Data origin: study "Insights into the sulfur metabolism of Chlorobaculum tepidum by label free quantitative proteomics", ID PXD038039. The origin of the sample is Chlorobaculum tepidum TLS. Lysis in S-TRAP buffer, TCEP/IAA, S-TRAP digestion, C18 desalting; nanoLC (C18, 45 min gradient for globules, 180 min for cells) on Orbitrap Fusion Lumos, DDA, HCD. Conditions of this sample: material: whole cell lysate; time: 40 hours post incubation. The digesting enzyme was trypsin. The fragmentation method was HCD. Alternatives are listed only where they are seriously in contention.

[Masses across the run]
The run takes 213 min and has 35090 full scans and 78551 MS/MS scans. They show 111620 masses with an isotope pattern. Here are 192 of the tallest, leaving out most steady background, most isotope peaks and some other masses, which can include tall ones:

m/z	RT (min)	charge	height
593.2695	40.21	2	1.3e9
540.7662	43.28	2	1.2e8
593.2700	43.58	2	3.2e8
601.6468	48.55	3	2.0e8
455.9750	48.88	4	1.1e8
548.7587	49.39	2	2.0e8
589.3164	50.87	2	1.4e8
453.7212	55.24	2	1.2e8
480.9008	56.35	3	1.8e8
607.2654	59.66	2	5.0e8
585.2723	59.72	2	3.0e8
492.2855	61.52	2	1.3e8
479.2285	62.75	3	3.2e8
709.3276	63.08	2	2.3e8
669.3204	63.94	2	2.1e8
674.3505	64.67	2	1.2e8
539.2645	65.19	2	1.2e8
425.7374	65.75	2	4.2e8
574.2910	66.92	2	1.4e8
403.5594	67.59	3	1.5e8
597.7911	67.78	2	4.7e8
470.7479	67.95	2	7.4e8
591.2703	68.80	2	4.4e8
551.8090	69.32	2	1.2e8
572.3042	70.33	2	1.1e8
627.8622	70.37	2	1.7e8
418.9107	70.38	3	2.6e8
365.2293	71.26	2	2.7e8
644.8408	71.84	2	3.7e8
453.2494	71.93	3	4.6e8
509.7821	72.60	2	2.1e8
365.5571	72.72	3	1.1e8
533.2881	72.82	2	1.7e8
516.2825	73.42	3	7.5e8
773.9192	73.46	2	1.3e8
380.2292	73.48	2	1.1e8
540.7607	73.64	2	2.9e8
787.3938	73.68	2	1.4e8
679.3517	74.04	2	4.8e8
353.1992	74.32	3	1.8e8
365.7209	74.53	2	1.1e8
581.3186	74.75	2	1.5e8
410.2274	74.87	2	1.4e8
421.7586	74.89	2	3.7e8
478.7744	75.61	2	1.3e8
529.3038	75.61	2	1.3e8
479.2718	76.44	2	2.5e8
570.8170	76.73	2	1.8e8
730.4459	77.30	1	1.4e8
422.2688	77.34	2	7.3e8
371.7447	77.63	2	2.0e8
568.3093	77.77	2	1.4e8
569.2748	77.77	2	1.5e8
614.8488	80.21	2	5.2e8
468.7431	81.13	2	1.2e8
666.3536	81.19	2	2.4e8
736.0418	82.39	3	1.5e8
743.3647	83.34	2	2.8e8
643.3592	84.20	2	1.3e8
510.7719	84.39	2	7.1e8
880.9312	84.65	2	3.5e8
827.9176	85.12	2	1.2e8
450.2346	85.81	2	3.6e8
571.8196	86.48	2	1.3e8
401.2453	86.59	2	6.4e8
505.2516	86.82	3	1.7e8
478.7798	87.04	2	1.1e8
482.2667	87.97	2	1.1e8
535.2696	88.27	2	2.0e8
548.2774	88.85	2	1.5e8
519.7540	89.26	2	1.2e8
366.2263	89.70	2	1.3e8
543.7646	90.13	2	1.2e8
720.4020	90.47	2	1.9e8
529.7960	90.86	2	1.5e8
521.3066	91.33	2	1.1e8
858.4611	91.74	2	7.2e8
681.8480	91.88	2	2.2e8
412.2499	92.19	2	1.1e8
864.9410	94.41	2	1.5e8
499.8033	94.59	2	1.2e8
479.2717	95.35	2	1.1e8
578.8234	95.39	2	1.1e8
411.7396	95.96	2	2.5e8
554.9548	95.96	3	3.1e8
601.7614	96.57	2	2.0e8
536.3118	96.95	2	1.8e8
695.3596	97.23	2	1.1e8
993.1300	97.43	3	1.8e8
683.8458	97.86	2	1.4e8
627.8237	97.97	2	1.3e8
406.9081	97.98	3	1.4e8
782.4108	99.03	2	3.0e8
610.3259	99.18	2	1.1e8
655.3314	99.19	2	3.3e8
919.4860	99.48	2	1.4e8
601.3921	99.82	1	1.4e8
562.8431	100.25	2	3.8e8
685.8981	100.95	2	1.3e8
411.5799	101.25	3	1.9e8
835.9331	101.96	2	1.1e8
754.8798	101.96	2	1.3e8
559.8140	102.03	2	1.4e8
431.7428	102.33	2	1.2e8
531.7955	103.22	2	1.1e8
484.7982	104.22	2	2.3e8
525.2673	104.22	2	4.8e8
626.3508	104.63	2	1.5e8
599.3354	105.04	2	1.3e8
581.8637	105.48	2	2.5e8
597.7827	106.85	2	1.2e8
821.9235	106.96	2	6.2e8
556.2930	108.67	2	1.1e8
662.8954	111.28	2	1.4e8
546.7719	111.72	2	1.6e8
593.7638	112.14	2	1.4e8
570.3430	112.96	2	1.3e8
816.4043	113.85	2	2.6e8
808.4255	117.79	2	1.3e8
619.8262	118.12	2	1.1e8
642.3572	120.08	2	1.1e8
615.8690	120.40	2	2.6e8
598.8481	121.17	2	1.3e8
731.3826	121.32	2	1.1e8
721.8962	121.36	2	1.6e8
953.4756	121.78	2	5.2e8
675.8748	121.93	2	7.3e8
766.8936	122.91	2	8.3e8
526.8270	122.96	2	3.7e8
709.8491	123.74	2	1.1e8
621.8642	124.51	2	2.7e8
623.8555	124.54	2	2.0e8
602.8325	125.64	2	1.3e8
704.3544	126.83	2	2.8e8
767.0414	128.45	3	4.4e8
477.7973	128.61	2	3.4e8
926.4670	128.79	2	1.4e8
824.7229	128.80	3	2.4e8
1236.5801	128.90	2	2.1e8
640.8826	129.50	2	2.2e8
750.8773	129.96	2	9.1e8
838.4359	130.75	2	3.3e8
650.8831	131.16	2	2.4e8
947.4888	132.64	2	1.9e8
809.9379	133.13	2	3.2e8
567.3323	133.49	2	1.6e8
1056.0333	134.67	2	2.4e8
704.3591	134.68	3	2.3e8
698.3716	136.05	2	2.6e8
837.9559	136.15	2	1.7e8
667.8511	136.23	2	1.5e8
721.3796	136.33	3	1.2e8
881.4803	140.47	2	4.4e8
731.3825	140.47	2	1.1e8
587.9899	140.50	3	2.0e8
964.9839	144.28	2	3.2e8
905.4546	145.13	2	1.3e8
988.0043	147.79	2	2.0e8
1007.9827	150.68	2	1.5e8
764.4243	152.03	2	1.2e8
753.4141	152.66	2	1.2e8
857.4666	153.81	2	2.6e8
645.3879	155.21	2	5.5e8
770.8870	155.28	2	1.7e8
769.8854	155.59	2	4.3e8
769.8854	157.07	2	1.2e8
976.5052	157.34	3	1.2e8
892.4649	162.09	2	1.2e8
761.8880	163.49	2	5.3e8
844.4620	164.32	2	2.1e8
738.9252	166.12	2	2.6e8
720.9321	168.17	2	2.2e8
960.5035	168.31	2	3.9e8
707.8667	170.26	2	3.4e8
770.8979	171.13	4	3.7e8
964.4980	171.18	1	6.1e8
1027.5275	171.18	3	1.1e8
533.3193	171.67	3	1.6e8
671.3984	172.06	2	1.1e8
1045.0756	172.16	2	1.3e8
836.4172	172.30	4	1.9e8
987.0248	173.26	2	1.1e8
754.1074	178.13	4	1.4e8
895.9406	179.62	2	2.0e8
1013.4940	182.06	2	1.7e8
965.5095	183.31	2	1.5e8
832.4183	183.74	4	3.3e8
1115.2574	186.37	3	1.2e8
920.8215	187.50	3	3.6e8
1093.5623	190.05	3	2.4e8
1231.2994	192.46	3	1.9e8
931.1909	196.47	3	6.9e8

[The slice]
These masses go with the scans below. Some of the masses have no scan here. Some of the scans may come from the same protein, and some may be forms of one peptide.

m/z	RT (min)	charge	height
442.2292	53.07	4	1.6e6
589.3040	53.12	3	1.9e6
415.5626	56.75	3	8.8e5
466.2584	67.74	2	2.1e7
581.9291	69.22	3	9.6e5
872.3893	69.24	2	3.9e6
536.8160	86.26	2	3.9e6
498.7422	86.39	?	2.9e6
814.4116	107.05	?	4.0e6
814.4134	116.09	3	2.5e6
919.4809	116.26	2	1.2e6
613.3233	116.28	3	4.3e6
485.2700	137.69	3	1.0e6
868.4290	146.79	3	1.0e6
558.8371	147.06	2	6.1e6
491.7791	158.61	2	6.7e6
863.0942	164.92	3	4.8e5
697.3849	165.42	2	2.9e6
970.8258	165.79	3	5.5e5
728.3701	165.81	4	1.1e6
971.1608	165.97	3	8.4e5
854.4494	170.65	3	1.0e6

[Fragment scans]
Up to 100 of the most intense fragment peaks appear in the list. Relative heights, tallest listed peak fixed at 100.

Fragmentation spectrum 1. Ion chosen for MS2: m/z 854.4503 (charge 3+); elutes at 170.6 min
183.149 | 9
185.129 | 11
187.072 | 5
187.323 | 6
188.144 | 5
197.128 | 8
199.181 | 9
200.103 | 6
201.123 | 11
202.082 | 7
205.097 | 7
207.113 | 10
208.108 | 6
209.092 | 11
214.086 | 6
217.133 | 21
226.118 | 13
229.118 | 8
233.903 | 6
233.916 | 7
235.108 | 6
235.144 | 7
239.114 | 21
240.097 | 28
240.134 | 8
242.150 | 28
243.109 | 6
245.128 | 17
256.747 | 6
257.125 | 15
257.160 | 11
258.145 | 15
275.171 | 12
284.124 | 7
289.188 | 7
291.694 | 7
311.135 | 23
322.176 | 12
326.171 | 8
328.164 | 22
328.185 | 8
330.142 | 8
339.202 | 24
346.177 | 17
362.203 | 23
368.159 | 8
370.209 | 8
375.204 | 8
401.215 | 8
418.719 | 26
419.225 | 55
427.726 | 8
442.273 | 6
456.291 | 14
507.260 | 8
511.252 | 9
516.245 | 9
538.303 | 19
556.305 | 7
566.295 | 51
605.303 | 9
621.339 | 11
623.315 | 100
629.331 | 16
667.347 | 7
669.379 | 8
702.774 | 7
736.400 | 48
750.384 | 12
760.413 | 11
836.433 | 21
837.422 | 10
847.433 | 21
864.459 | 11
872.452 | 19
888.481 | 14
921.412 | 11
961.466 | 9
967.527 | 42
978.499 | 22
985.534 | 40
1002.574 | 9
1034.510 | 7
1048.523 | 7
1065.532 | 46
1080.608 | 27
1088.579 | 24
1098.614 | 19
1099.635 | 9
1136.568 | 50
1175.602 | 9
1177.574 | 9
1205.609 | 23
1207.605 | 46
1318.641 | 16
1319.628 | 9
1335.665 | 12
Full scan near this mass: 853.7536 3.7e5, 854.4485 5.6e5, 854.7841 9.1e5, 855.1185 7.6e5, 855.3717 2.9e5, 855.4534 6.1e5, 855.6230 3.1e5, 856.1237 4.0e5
Suggested sequence: QPLPFTTSLLQQAASNQLGFGSQK
Conf.: secure, 99%
From: DNA topoisomerase 1 (topA, Q8KGB3)
Interpreted peaks: internal QA = 200.103; internal SL = 201.123; internal SN = 202.082; internal GF = 205.097; b2-H2O = 208.108; b2-NH3 = 209.092; internal PF-CO = 217.133; b2 = 226.118; internal LQ = 242.150; internal NQ = 243.109; internal PF = 245.128; internal QQ = 257.125; y2-H2O = 257.160; y2-NH3 = 258.145; y2 = 275.171; b3-NH3 = 322.176; internal QQA = 328.164; internal SNQ = 330.142; b3 = 339.202; internal PFT = 346.177; y3 = 362.203; internal LQQ = 370.209; internal LGFG = 375.204; y4-H2O = 401.215; y4 = 419.225; y5 = 566.295; y6-H2O = 605.303; y6 = 623.315; b6-NH3 = 667.347; y7 = 736.400; y8-NH3 = 847.433; y8 = 864.459; b8 = 872.452; y9-NH3 = 961.466; b9-H2O = 967.527; y9 = 978.499; b9 = 985.534; y10 = 1065.532; b10-H2O = 1080.608; b10 = 1098.614; y11 = 1136.568; y12 = 1207.605; y13-NH3 = 1318.641; y13 = 1335.665

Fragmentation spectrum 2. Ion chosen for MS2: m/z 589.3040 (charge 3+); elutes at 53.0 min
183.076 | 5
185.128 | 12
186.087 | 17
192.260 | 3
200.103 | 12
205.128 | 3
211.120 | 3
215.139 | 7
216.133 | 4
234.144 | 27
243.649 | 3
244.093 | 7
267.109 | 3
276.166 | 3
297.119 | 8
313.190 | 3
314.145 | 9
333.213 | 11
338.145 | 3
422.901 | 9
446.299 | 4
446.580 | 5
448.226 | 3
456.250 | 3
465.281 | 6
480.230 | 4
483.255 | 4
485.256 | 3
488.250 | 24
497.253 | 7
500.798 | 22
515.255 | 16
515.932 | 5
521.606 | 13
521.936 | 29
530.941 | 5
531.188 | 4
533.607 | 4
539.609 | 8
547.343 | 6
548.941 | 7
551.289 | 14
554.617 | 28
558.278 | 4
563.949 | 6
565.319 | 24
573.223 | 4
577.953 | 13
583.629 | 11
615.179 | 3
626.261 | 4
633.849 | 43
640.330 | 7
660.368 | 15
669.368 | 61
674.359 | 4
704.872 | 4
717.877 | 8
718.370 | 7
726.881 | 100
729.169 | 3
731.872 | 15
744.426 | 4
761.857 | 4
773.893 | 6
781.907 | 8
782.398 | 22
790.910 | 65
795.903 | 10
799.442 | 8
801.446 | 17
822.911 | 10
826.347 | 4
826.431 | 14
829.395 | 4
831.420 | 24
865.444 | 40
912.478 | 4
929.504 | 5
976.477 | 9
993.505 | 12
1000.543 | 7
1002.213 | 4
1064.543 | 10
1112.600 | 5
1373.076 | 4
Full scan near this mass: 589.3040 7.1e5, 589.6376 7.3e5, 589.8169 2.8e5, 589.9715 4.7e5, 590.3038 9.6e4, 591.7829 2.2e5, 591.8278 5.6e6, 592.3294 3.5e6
Suggested sequence: NAQDAHEAIRPTSVTR
Conf.: secure, 99%
From: DNA topoisomerase 1 (topA, Q8KGB3)
Interpreted peaks: b2 = 186.087; internal AQ = 200.103; internal QD = 244.093; internal HE = 267.109; y2 = 276.166; b3-NH3 = 297.119; b3 = 314.145; internal AHE = 338.145; y8++ = 465.281; y9++ = 500.798; y15+++ = 551.289; y10++ = 565.319; precursor-NH3+++ = 583.629; y11++ = 633.849; y6 = 660.368; y12++ = 669.368; y13-H2O++ = 717.877; y13-NH3++ = 718.370; y13++ = 726.881; y14-H2O++ = 781.907; y14-NH3++ = 782.398; y14++ = 790.910; y7-NH3 = 799.442; y15++ = 826.431; y10-NH3 = 1112.600
Apparently also in the isolation window: IAQGM[Oxidation]NTLVSK/2 at m/z 589.32, with b2 = 185.128; y2 = 234.144; b3 = 313.190; y3 = 333.213; y4 = 446.299; y5 = 547.343; y8 = 865.444; y9 = 993.505; y10 = 1064.543

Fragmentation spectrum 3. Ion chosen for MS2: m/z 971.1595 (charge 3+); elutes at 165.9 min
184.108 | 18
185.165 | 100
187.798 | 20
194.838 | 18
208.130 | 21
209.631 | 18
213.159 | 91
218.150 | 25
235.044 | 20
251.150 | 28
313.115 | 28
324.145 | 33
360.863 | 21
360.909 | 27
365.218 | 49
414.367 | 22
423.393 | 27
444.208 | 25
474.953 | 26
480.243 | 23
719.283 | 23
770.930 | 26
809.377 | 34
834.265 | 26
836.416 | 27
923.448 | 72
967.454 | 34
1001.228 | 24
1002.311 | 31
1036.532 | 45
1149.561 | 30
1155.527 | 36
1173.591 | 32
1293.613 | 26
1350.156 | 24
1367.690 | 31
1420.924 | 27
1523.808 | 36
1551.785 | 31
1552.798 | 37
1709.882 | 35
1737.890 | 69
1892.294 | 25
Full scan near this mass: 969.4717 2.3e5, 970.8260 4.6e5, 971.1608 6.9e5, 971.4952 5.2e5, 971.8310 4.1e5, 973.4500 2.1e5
Suggested sequence: VLIATDPDREGEAIAWHISNEIDFAK picked at isotope +1
Conf.: probable, 90%
From: DNA topoisomerase 1 (topA, Q8KGB3)
Interpreted peaks: a2 = 185.165; b2 = 213.159; y2 = 218.150; internal HI = 251.150; internal WH = 324.145; y3 = 365.218; internal ISNE = 444.208; y4 = 480.243; y7 = 836.416; y8 = 923.448; y9 = 1036.532; y20++ = 1149.561; y10 = 1173.591; b13 = 1367.690; a16 = 1709.882; b16 = 1737.890

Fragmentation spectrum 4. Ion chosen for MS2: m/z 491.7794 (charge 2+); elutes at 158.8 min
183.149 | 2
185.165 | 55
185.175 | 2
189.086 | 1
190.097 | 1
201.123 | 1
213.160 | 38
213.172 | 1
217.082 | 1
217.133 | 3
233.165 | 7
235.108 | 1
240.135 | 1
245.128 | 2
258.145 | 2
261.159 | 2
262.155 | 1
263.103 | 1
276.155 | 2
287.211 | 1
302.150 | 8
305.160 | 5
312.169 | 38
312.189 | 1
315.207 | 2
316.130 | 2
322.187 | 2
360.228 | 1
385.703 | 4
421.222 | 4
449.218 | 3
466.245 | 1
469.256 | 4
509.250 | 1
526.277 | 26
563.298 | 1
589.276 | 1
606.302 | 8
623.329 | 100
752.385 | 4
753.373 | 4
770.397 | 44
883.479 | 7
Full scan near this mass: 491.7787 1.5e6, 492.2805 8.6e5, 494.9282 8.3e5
Suggested sequence: VLFPGFFR
Conf.: secure, 99%
From: DNA topoisomerase 1 (topA, Q8KGB3)
Interpreted peaks: a2 = 185.165; b2 = 213.160; internal FP-CO = 217.133; internal LF-CO = 233.165; internal FP = 245.128; internal LF = 261.159; internal FPG = 302.150; y2-NH3 = 305.160; y5++ = 312.169; y2 = 322.187; b3 = 360.228; y6++ = 385.703; internal FPGF = 449.218; y3 = 469.256; y4-NH3 = 509.250; y4 = 526.277; y5-NH3 = 606.302; y5 = 623.329; y6-NH3 = 753.373; y6 = 770.397; y7 = 883.479

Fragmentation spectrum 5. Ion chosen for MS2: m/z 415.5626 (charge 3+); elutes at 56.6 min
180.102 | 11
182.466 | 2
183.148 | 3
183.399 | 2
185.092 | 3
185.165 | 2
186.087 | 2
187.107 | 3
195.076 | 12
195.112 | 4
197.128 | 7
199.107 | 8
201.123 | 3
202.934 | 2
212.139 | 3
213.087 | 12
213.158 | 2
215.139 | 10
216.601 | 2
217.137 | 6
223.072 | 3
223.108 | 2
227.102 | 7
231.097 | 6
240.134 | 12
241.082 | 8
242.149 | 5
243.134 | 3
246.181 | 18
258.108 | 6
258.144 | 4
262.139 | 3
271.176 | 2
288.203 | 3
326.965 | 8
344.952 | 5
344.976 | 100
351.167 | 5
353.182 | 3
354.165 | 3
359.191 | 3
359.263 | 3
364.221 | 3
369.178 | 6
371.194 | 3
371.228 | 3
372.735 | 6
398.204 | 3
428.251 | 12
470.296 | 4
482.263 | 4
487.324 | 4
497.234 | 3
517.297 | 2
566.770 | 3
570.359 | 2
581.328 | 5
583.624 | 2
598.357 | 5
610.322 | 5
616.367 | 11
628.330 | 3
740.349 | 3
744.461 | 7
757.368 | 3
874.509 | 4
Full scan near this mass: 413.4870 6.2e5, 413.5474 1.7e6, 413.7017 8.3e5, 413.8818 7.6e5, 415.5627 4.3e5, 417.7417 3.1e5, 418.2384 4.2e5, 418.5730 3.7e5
Suggested sequence: EELEKEQIVK
Conf.: secure, 99%
From: DNA topoisomerase 1 (topA, Q8KGB3)
Interpreted peaks: a2 = 231.097; b2-H2O = 241.082; y2 = 246.181; internal EQI-H2O = 353.182; b3-H2O = 354.165; y3 = 359.263; y6-NH3++ = 364.221; internal EQI = 371.194; internal LEK = 371.228; y6++ = 372.735; y7-H2O++ = 428.251; y4-NH3 = 470.296; y4 = 487.324; y5-H2O = 598.357; y5 = 616.367; b6-H2O = 740.349; y6 = 744.461

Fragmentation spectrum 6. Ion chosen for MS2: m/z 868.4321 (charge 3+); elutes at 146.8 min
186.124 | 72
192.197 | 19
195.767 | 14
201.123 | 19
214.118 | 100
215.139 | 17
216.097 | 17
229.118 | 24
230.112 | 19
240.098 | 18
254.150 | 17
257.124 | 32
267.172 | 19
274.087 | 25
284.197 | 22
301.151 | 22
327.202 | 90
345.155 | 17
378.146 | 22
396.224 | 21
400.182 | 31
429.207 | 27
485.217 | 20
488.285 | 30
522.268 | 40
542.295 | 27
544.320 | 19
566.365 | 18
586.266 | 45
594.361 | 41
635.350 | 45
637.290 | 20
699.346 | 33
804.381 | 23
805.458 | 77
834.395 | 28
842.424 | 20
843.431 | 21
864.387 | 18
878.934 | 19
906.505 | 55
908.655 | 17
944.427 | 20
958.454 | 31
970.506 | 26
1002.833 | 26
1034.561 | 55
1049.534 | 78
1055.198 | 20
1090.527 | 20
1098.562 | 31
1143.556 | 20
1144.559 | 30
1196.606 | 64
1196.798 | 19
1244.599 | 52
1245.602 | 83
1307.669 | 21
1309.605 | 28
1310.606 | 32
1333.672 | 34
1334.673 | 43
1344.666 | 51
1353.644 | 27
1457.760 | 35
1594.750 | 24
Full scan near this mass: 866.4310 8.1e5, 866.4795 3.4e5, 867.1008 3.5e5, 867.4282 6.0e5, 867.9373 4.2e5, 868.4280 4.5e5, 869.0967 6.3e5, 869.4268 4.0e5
Suggested sequence: TAQQLYEGIDLGSEGATGLITYM[Oxidation]R
Conf.: probable, 90%
From: DNA topoisomerase 1 (topA, Q8KGB3)
Interpreted peaks: b3 = 301.151; b4 = 429.207; y3 = 485.217; y4-CH4SO = 522.268; b5 = 542.295; y4 = 586.266; y5-CH4SO = 635.350; y5 = 699.346; y7-CH4SO = 805.458; b7 = 834.395; y8-CH4SO = 906.505; y8 = 970.506; y10-CH4SO = 1034.561; y10 = 1098.562; y21-NH3++ = 1143.556; y13-H2O = 1353.644

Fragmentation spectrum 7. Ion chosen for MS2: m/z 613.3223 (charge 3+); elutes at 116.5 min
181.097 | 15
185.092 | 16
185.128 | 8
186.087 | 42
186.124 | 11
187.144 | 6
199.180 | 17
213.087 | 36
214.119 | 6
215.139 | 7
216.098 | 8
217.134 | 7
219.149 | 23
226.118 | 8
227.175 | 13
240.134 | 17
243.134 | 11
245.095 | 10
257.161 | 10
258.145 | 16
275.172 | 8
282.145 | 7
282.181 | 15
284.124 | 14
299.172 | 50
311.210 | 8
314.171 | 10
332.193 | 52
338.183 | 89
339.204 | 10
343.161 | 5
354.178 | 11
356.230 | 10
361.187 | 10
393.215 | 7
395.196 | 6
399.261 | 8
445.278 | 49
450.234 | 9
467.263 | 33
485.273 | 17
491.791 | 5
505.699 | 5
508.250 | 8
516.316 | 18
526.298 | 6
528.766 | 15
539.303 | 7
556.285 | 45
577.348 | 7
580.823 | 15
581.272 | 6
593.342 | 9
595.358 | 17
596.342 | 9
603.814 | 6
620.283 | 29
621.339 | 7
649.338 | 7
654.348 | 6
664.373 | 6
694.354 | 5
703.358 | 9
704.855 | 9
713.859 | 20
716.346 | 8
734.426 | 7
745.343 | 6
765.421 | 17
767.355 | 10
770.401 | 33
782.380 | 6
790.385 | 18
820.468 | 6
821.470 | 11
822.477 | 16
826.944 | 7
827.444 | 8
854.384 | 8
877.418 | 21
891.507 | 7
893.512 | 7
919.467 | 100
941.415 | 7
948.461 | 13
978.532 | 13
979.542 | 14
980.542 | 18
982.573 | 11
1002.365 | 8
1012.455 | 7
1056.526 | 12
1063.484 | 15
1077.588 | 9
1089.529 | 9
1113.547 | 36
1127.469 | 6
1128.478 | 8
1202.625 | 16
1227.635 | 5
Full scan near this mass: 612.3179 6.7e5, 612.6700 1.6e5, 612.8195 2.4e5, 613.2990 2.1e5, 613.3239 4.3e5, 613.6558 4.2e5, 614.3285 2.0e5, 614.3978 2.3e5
Suggested sequence: NAIIEAIGHPQQIDYR
Conf.: secure, 99%
From: DNA topoisomerase 1 (topA, Q8KGB3)
Interpreted peaks: b2 = 186.087; b3-NH3 = 282.145; b3 = 299.172; internal IEA = 314.171; y2 = 338.183; internal PQQ = 354.178; internal PQQI = 467.263; y8++ = 528.766; y11++ = 649.338; y5 = 694.354; y12-H2O++ = 704.855; y12++ = 713.859; b8-NH3 = 765.421; y13++ = 770.401; y14++ = 826.944; y14++ isotope = 827.444; y7 = 919.467; y8 = 1056.526; y9 = 1113.547

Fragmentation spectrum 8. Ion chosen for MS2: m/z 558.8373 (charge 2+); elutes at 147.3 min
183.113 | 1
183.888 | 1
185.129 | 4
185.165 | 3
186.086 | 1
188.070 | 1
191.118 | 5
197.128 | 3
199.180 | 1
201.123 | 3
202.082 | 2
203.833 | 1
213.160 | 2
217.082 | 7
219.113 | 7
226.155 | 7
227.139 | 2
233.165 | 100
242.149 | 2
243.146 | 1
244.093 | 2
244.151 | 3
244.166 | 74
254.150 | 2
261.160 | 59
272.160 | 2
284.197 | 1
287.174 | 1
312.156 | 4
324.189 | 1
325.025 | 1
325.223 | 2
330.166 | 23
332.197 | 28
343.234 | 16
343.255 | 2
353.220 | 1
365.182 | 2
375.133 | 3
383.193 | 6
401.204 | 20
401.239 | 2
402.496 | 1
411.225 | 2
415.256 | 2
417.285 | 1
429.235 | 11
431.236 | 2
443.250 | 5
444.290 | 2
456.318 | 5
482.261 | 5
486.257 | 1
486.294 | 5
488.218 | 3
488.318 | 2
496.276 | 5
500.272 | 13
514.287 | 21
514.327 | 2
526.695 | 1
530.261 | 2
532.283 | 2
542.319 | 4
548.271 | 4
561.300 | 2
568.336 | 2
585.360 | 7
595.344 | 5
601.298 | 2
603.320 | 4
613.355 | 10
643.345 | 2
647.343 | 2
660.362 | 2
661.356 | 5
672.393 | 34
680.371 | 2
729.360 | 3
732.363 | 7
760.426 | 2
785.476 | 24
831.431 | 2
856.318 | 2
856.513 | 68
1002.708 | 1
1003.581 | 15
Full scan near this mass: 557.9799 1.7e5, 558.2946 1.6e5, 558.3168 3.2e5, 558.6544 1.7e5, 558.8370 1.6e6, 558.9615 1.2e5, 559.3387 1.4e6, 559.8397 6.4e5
Suggested sequence: LFAISEIVPK
Conf.: secure, 99%
From: DNA topoisomerase 1 (topA, Q8KGB3)
Interpreted peaks: internal IS-H2O = 183.113; internal AI = 185.129; internal IV-CO = 185.165; internal FA-CO = 191.118; internal VP = 197.128; internal IS = 201.123; internal IV = 213.160; internal SE = 217.082; internal FA = 219.113; y2-H2O = 226.155; y2-NH3 = 227.139; a2 = 233.165; y2 = 244.166; internal AIS-H2O = 254.150; b2 = 261.160; internal AIS = 272.160; internal ISE-H2O = 312.156; y3-H2O = 325.223; internal ISE = 330.166; b3 = 332.197; y3 = 343.234; internal AISE = 401.204; internal SEIV = 429.235; internal ISEI = 443.250; y4 = 456.318; y5-NH3 = 568.336; y5 = 585.360; b6-H2O = 643.345; b6 = 661.356; y6 = 672.393; y7 = 785.476; y8 = 856.513; y9 = 1003.581

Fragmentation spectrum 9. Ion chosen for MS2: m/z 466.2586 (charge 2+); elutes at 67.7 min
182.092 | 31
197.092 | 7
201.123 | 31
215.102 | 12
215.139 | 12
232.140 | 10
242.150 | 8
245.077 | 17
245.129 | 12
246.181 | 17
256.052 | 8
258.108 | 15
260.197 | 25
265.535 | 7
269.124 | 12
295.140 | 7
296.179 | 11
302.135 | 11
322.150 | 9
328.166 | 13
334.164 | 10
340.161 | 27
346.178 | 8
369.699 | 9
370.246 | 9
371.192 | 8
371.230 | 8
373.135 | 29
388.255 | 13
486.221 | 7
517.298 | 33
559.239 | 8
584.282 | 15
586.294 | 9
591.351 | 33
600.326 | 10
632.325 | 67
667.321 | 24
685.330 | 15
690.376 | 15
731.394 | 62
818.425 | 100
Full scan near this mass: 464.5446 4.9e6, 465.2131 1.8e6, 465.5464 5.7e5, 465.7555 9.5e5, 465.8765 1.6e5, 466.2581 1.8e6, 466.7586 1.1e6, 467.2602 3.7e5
Suggested sequence: LSVDEQLK
Conf.: secure, 99%
From: DNA topoisomerase 1 (topA, Q8KGB3)
Interpreted peaks: b2 = 201.123; internal VD = 215.102; internal QL = 242.150; internal DE = 245.077; internal EQ = 258.108; y2 = 260.197; internal SVD = 302.135; y3-H2O = 370.246; internal EQL = 371.192; y3-NH3 = 371.230; internal DEQ = 373.135; y3 = 388.255; internal DEQL = 486.221; y4 = 517.298; y5 = 632.325; y6 = 731.394; y7 = 818.425

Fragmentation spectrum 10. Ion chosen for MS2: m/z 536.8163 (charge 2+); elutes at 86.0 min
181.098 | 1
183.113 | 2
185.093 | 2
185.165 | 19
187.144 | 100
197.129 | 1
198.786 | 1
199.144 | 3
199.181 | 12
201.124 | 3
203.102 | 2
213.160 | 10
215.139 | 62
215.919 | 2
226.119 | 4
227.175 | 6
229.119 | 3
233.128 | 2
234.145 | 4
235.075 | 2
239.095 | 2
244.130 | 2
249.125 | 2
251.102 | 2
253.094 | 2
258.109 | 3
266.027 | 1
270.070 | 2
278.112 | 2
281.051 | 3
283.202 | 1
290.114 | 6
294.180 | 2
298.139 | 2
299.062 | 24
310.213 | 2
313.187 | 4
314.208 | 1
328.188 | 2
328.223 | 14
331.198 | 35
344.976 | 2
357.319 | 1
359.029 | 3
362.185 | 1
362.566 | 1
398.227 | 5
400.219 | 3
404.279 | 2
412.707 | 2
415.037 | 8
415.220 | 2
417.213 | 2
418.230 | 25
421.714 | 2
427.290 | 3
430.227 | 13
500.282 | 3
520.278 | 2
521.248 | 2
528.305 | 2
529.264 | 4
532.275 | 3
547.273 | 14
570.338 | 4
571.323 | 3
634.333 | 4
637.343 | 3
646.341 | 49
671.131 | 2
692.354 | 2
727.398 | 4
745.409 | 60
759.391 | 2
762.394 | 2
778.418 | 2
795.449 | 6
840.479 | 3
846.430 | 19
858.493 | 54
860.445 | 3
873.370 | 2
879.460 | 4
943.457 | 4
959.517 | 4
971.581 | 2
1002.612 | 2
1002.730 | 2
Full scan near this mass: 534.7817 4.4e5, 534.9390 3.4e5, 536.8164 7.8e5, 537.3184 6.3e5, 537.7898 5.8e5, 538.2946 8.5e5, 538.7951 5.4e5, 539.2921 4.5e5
Suggested sequence: TLIVVESPSK
Conf.: secure, 99%
From: DNA topoisomerase 1 (topA, Q8KGB3)
Interpreted peaks: internal SP = 185.093; internal IV-CO = 185.165; a2 = 187.144; b2-H2O = 197.129; internal VV = 199.144; internal LI-CO = 199.181; internal VE-CO = 201.124; internal IV = 213.160; b2 = 215.139; internal LI = 227.175; internal VE = 229.119; y2 = 234.145; b3-H2O = 310.213; y3-H2O = 313.187; internal VVE = 328.188; b3 = 328.223; y3 = 331.198; y4-H2O = 400.219; internal VVES = 415.220; y4 = 418.230; b4 = 427.290; precursor-NH3++ = 528.305; y5-H2O = 529.264; y5 = 547.273; y6 = 646.341; y7-H2O = 727.398; y7 = 745.409; y8-H2O = 840.479; y8 = 858.493; y9 = 971.581

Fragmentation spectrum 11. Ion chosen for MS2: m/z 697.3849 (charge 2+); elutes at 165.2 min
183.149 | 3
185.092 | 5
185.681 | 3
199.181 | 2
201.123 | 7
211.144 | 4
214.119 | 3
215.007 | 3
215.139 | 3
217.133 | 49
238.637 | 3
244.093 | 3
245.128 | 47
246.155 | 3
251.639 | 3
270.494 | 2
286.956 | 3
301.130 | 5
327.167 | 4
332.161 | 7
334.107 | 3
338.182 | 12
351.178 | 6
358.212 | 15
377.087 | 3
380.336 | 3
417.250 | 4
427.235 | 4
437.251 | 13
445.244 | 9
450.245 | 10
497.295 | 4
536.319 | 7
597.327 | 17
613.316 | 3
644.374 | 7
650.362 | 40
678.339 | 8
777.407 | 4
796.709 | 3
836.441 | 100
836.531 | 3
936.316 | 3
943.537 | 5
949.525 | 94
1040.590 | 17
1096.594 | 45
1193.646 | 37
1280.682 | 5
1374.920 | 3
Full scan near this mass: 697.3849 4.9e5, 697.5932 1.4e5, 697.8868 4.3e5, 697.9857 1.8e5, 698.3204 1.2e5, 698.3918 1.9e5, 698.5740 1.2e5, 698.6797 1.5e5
Suggested sequence: ISPFLWNVVYR
Conf.: secure, 99%
From: DNA topoisomerase 1 (topA, Q8KGB3)
Interpreted peaks: internal SP = 185.092; b2 = 201.123; internal NV = 214.119; internal PF-CO = 217.133; internal PF = 245.128; internal WN = 301.130; internal SPF = 332.161; y2 = 338.182; internal PFL = 358.212; a4 = 417.250; b4-H2O = 427.235; y3 = 437.251; b4 = 445.244; y4 = 536.319; y9++ = 597.327; y5 = 650.362; y6 = 836.441; y7 = 949.525; y8 = 1096.594; y9 = 1193.646; y10 = 1280.682
Apparently also in the isolation window: HNVVPMVEEMADM[Oxidation]AFQAR/3 at m/z 697.65, with y2 = 246.155; b3 = 351.178; b4 = 450.245; b6 = 678.339; b7 = 777.407

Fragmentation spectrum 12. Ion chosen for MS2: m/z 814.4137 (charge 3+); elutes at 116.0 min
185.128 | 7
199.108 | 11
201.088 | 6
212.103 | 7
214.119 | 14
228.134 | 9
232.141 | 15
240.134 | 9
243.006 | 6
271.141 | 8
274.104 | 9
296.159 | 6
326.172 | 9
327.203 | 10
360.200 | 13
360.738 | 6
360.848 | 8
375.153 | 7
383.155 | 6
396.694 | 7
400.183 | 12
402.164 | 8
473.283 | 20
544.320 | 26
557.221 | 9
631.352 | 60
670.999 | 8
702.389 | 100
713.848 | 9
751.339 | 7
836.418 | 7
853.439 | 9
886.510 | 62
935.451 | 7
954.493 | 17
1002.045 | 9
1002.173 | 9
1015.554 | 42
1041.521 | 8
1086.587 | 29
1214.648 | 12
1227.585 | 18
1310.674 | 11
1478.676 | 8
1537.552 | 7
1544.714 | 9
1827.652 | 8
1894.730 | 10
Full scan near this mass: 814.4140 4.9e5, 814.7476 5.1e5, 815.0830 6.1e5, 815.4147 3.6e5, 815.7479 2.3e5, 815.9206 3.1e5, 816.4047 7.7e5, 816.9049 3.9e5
Suggested sequence: VNGEKPDITSGEQAEAIASAIQGR
Conf.: secure, 99%
From: DNA topoisomerase 1 (topA, Q8KGB3)
Interpreted peaks: internal AI = 185.128; internal AE = 201.088; b2 = 214.119; y2 = 232.141; b3 = 271.141; internal SGE = 274.104; internal PDI = 326.172; y3 = 360.200; internal TSGE = 375.153; b4-NH3 = 383.155; b4 = 400.183; internal SGEQ = 402.164; y4 = 473.283; y5 = 544.320; y6 = 631.352; y7 = 702.389; b14++ = 713.848; b8-NH3 = 836.418; b8 = 853.439; y9 = 886.510; b9 = 954.493; y10 = 1015.554; b10 = 1041.521; y11 = 1086.587; y12 = 1214.648; b12 = 1227.585

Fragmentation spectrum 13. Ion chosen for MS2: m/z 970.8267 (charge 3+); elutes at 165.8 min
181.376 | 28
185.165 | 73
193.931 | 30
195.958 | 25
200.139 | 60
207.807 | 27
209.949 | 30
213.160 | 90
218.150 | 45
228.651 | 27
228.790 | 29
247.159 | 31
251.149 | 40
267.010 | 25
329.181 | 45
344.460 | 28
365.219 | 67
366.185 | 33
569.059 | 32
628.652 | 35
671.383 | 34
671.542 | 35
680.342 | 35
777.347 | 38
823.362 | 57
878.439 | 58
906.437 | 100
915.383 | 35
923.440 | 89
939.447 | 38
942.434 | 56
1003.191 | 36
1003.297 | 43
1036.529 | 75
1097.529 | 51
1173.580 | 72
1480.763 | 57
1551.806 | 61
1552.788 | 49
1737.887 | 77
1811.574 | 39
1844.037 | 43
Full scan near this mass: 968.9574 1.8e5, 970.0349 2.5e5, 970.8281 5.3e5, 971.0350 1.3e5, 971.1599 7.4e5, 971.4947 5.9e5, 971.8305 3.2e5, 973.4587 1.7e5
Suggested sequence: VLIATDPDREGEAIAWHISNEIDFAK
Conf.: probable, 90%
From: DNA topoisomerase 1 (topA, Q8KGB3)
Interpreted peaks: a2 = 185.165; y2-H2O = 200.139; b2 = 213.160; y2 = 218.150; internal HI = 251.149; y3 = 365.219; y11++ = 680.342; y8-NH3 = 906.437; y8 = 923.440; y9 = 1036.529; y10 = 1173.580; b14 = 1480.763; b15 = 1551.806; b16 = 1737.887

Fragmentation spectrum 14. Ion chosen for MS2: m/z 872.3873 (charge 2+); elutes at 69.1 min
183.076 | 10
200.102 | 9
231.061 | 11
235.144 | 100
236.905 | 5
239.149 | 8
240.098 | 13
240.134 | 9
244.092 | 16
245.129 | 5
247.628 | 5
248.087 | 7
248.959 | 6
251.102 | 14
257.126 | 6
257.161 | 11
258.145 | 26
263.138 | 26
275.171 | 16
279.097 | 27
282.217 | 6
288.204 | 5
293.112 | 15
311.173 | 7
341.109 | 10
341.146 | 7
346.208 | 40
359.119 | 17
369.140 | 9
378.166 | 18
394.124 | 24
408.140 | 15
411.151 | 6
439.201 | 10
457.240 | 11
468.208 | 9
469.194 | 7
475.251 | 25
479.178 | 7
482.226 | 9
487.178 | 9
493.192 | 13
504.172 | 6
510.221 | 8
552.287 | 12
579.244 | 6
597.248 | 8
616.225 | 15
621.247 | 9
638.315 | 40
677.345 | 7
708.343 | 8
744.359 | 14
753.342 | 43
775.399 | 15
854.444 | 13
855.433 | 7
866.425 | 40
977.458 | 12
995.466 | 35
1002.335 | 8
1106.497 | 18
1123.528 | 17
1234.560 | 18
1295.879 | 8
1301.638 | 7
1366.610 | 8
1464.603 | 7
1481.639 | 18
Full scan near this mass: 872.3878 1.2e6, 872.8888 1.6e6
Suggested sequence: VYDDQQELDYEAQK
Conf.: secure, 99%
From: DNA topoisomerase 1 (topA, Q8KGB3)
Interpreted peaks: internal AQ = 200.102; internal DD = 231.061; a2 = 235.144; internal DQ = 244.092; b2-H2O = 245.129; internal YD-CO = 251.102; internal QQ = 257.126; y2-H2O = 257.161; y2-NH3 = 258.145; b2 = 263.138; y2 = 275.171; internal YD = 279.097; internal YE = 293.112; y3 = 346.208; internal DDQ = 359.119; b3 = 378.166; internal YDD = 394.124; internal DYE = 408.140; y4-H2O = 457.240; y4 = 475.251; internal DYEA = 479.178; internal DDQQ = 487.178; b4 = 493.192; b5 = 621.247; y5 = 638.315; y6 = 753.342; y7 = 866.425; y8-H2O = 977.458; y8 = 995.466; y9-NH3 = 1106.497; y9 = 1123.528; y10-NH3 = 1234.560; y11 = 1366.610; y12-NH3 = 1464.603; y12 = 1481.639

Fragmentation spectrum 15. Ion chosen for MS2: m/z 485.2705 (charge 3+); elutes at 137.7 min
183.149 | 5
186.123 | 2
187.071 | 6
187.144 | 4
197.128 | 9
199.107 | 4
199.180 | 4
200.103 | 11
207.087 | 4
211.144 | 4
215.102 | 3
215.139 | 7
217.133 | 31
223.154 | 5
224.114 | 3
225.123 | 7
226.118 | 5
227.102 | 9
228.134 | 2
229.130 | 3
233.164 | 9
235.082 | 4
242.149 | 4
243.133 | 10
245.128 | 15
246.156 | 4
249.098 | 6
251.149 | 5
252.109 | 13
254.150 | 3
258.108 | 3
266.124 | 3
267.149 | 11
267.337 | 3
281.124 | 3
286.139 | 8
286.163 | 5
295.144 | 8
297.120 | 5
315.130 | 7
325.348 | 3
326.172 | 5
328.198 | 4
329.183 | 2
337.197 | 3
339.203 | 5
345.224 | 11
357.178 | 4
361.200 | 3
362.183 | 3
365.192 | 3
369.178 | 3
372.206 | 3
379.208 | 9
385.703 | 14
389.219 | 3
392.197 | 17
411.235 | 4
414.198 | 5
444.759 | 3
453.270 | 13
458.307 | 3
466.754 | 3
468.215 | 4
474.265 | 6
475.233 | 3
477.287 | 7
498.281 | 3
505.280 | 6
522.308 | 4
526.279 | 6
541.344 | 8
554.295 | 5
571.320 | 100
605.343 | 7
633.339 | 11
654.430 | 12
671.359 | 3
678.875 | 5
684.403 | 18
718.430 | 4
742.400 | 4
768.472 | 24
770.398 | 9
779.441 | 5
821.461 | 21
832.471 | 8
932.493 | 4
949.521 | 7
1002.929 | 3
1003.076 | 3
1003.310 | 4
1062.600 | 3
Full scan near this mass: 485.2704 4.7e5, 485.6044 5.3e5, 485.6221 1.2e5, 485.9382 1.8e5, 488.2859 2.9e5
Against scan 4, the neutral mass is about 471.25 Da heavier. The peaks in common include scan 4's y4, y6 and y6++. Moved by the same mass: scan 4's b2 to 684.403 (b7 here).
Suggested sequence: ATGNKVLFPGFFR
Conf.: uncertain, 60%
From: DNA topoisomerase 1 (topA, Q8KGB3), if the peptide is right
Interpreted peaks: b6++ = 286.163; y6++ = 385.703; y4 = 526.279; b6-NH3 = 554.295; b6 = 571.320; b7 = 684.403; y6 = 770.398

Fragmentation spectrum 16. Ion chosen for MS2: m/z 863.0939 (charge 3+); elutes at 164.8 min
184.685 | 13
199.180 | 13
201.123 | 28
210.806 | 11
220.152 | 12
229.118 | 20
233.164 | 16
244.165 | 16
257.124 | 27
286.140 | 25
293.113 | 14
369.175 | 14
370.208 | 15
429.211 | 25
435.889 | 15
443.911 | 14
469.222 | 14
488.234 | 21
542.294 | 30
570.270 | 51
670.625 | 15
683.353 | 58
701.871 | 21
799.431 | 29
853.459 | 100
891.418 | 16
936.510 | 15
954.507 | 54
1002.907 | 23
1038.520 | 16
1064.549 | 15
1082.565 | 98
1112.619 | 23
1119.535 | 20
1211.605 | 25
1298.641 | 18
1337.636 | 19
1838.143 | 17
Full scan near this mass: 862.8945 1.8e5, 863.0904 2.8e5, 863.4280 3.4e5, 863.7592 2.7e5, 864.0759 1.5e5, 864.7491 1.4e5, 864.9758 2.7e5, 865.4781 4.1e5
Relative to scan 6, the neutral mass is about 16.01 Da lighter. Shared peaks include that scan's b4 and b5. Shifted by that mass: scan 6's y8 to 954.507, y10 to 1082.565.
Suggested sequence: TAQQLYEGIDLGSEGATGLITYMR
Conf.: secure, 99%
From: DNA topoisomerase 1 (topA, Q8KGB3)
Interpreted peaks: internal ID-CO = 201.123; internal ID = 229.118; internal QQ = 257.124; internal GID = 286.140; internal YE = 293.113; internal QQL = 370.208; b4 = 429.211; y3 = 469.222; b5 = 542.294; y4 = 570.270; y5 = 683.353; y7 = 853.459; b8 = 891.418; y8 = 954.507; y10-H2O = 1064.549; y10 = 1082.565; b10 = 1119.535; y11 = 1211.605; y12 = 1298.641

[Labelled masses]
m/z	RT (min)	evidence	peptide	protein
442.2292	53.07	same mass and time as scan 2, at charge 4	NAQDAHEAIRPTSVTR	topA
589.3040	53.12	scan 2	NAQDAHEAIRPTSVTR	topA
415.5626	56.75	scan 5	EELEKEQIVK	topA
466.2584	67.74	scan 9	LSVDEQLK	topA
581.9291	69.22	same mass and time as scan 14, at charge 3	VYDDQQELDYEAQK	topA
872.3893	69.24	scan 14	VYDDQQELDYEAQK	topA
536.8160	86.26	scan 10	TLIVVESPSK	topA
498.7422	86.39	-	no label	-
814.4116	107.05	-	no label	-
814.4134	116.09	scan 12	VNGEKPDITSGEQAEAIASAIQGR	topA
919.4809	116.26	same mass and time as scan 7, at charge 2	NAIIEAIGHPQQIDYR	topA
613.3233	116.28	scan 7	NAIIEAIGHPQQIDYR	topA
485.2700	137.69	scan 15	ATGNKVLFPGFFR (uncertain)	topA, if the peptide is right
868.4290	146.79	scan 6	TAQQLYEGIDLGSEGATGLITYM[Oxidation]R	topA
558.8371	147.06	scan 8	LFAISEIVPK	topA
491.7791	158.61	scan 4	VLFPGFFR	topA
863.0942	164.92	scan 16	TAQQLYEGIDLGSEGATGLITYMR	topA
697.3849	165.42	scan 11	ISPFLWNVVYR	topA
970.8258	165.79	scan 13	VLIATDPDREGEAIAWHISNEIDFAK	topA
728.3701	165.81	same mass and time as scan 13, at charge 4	VLIATDPDREGEAIAWHISNEIDFAK	topA
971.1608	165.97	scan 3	VLIATDPDREGEAIAWHISNEIDFAK picked at isotope +1	topA
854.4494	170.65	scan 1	QPLPFTTSLLQQAASNQLGFGSQK	topA

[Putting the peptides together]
- Scans 1, 2, 3, 4, 5, 6, 7, 8, 9, 10, 11, 12, 13, 14 and 16: 13 peptides of DNA topoisomerase 1 (topA, Q8KGB3). These scans cover residues 14-23, 87-112, 126-141, 160-170, 222-255, 261-284, 288-311, 349-364, 421-442, 446-455 and 460-467 of its 799 residues. Scan 15 may belong here too.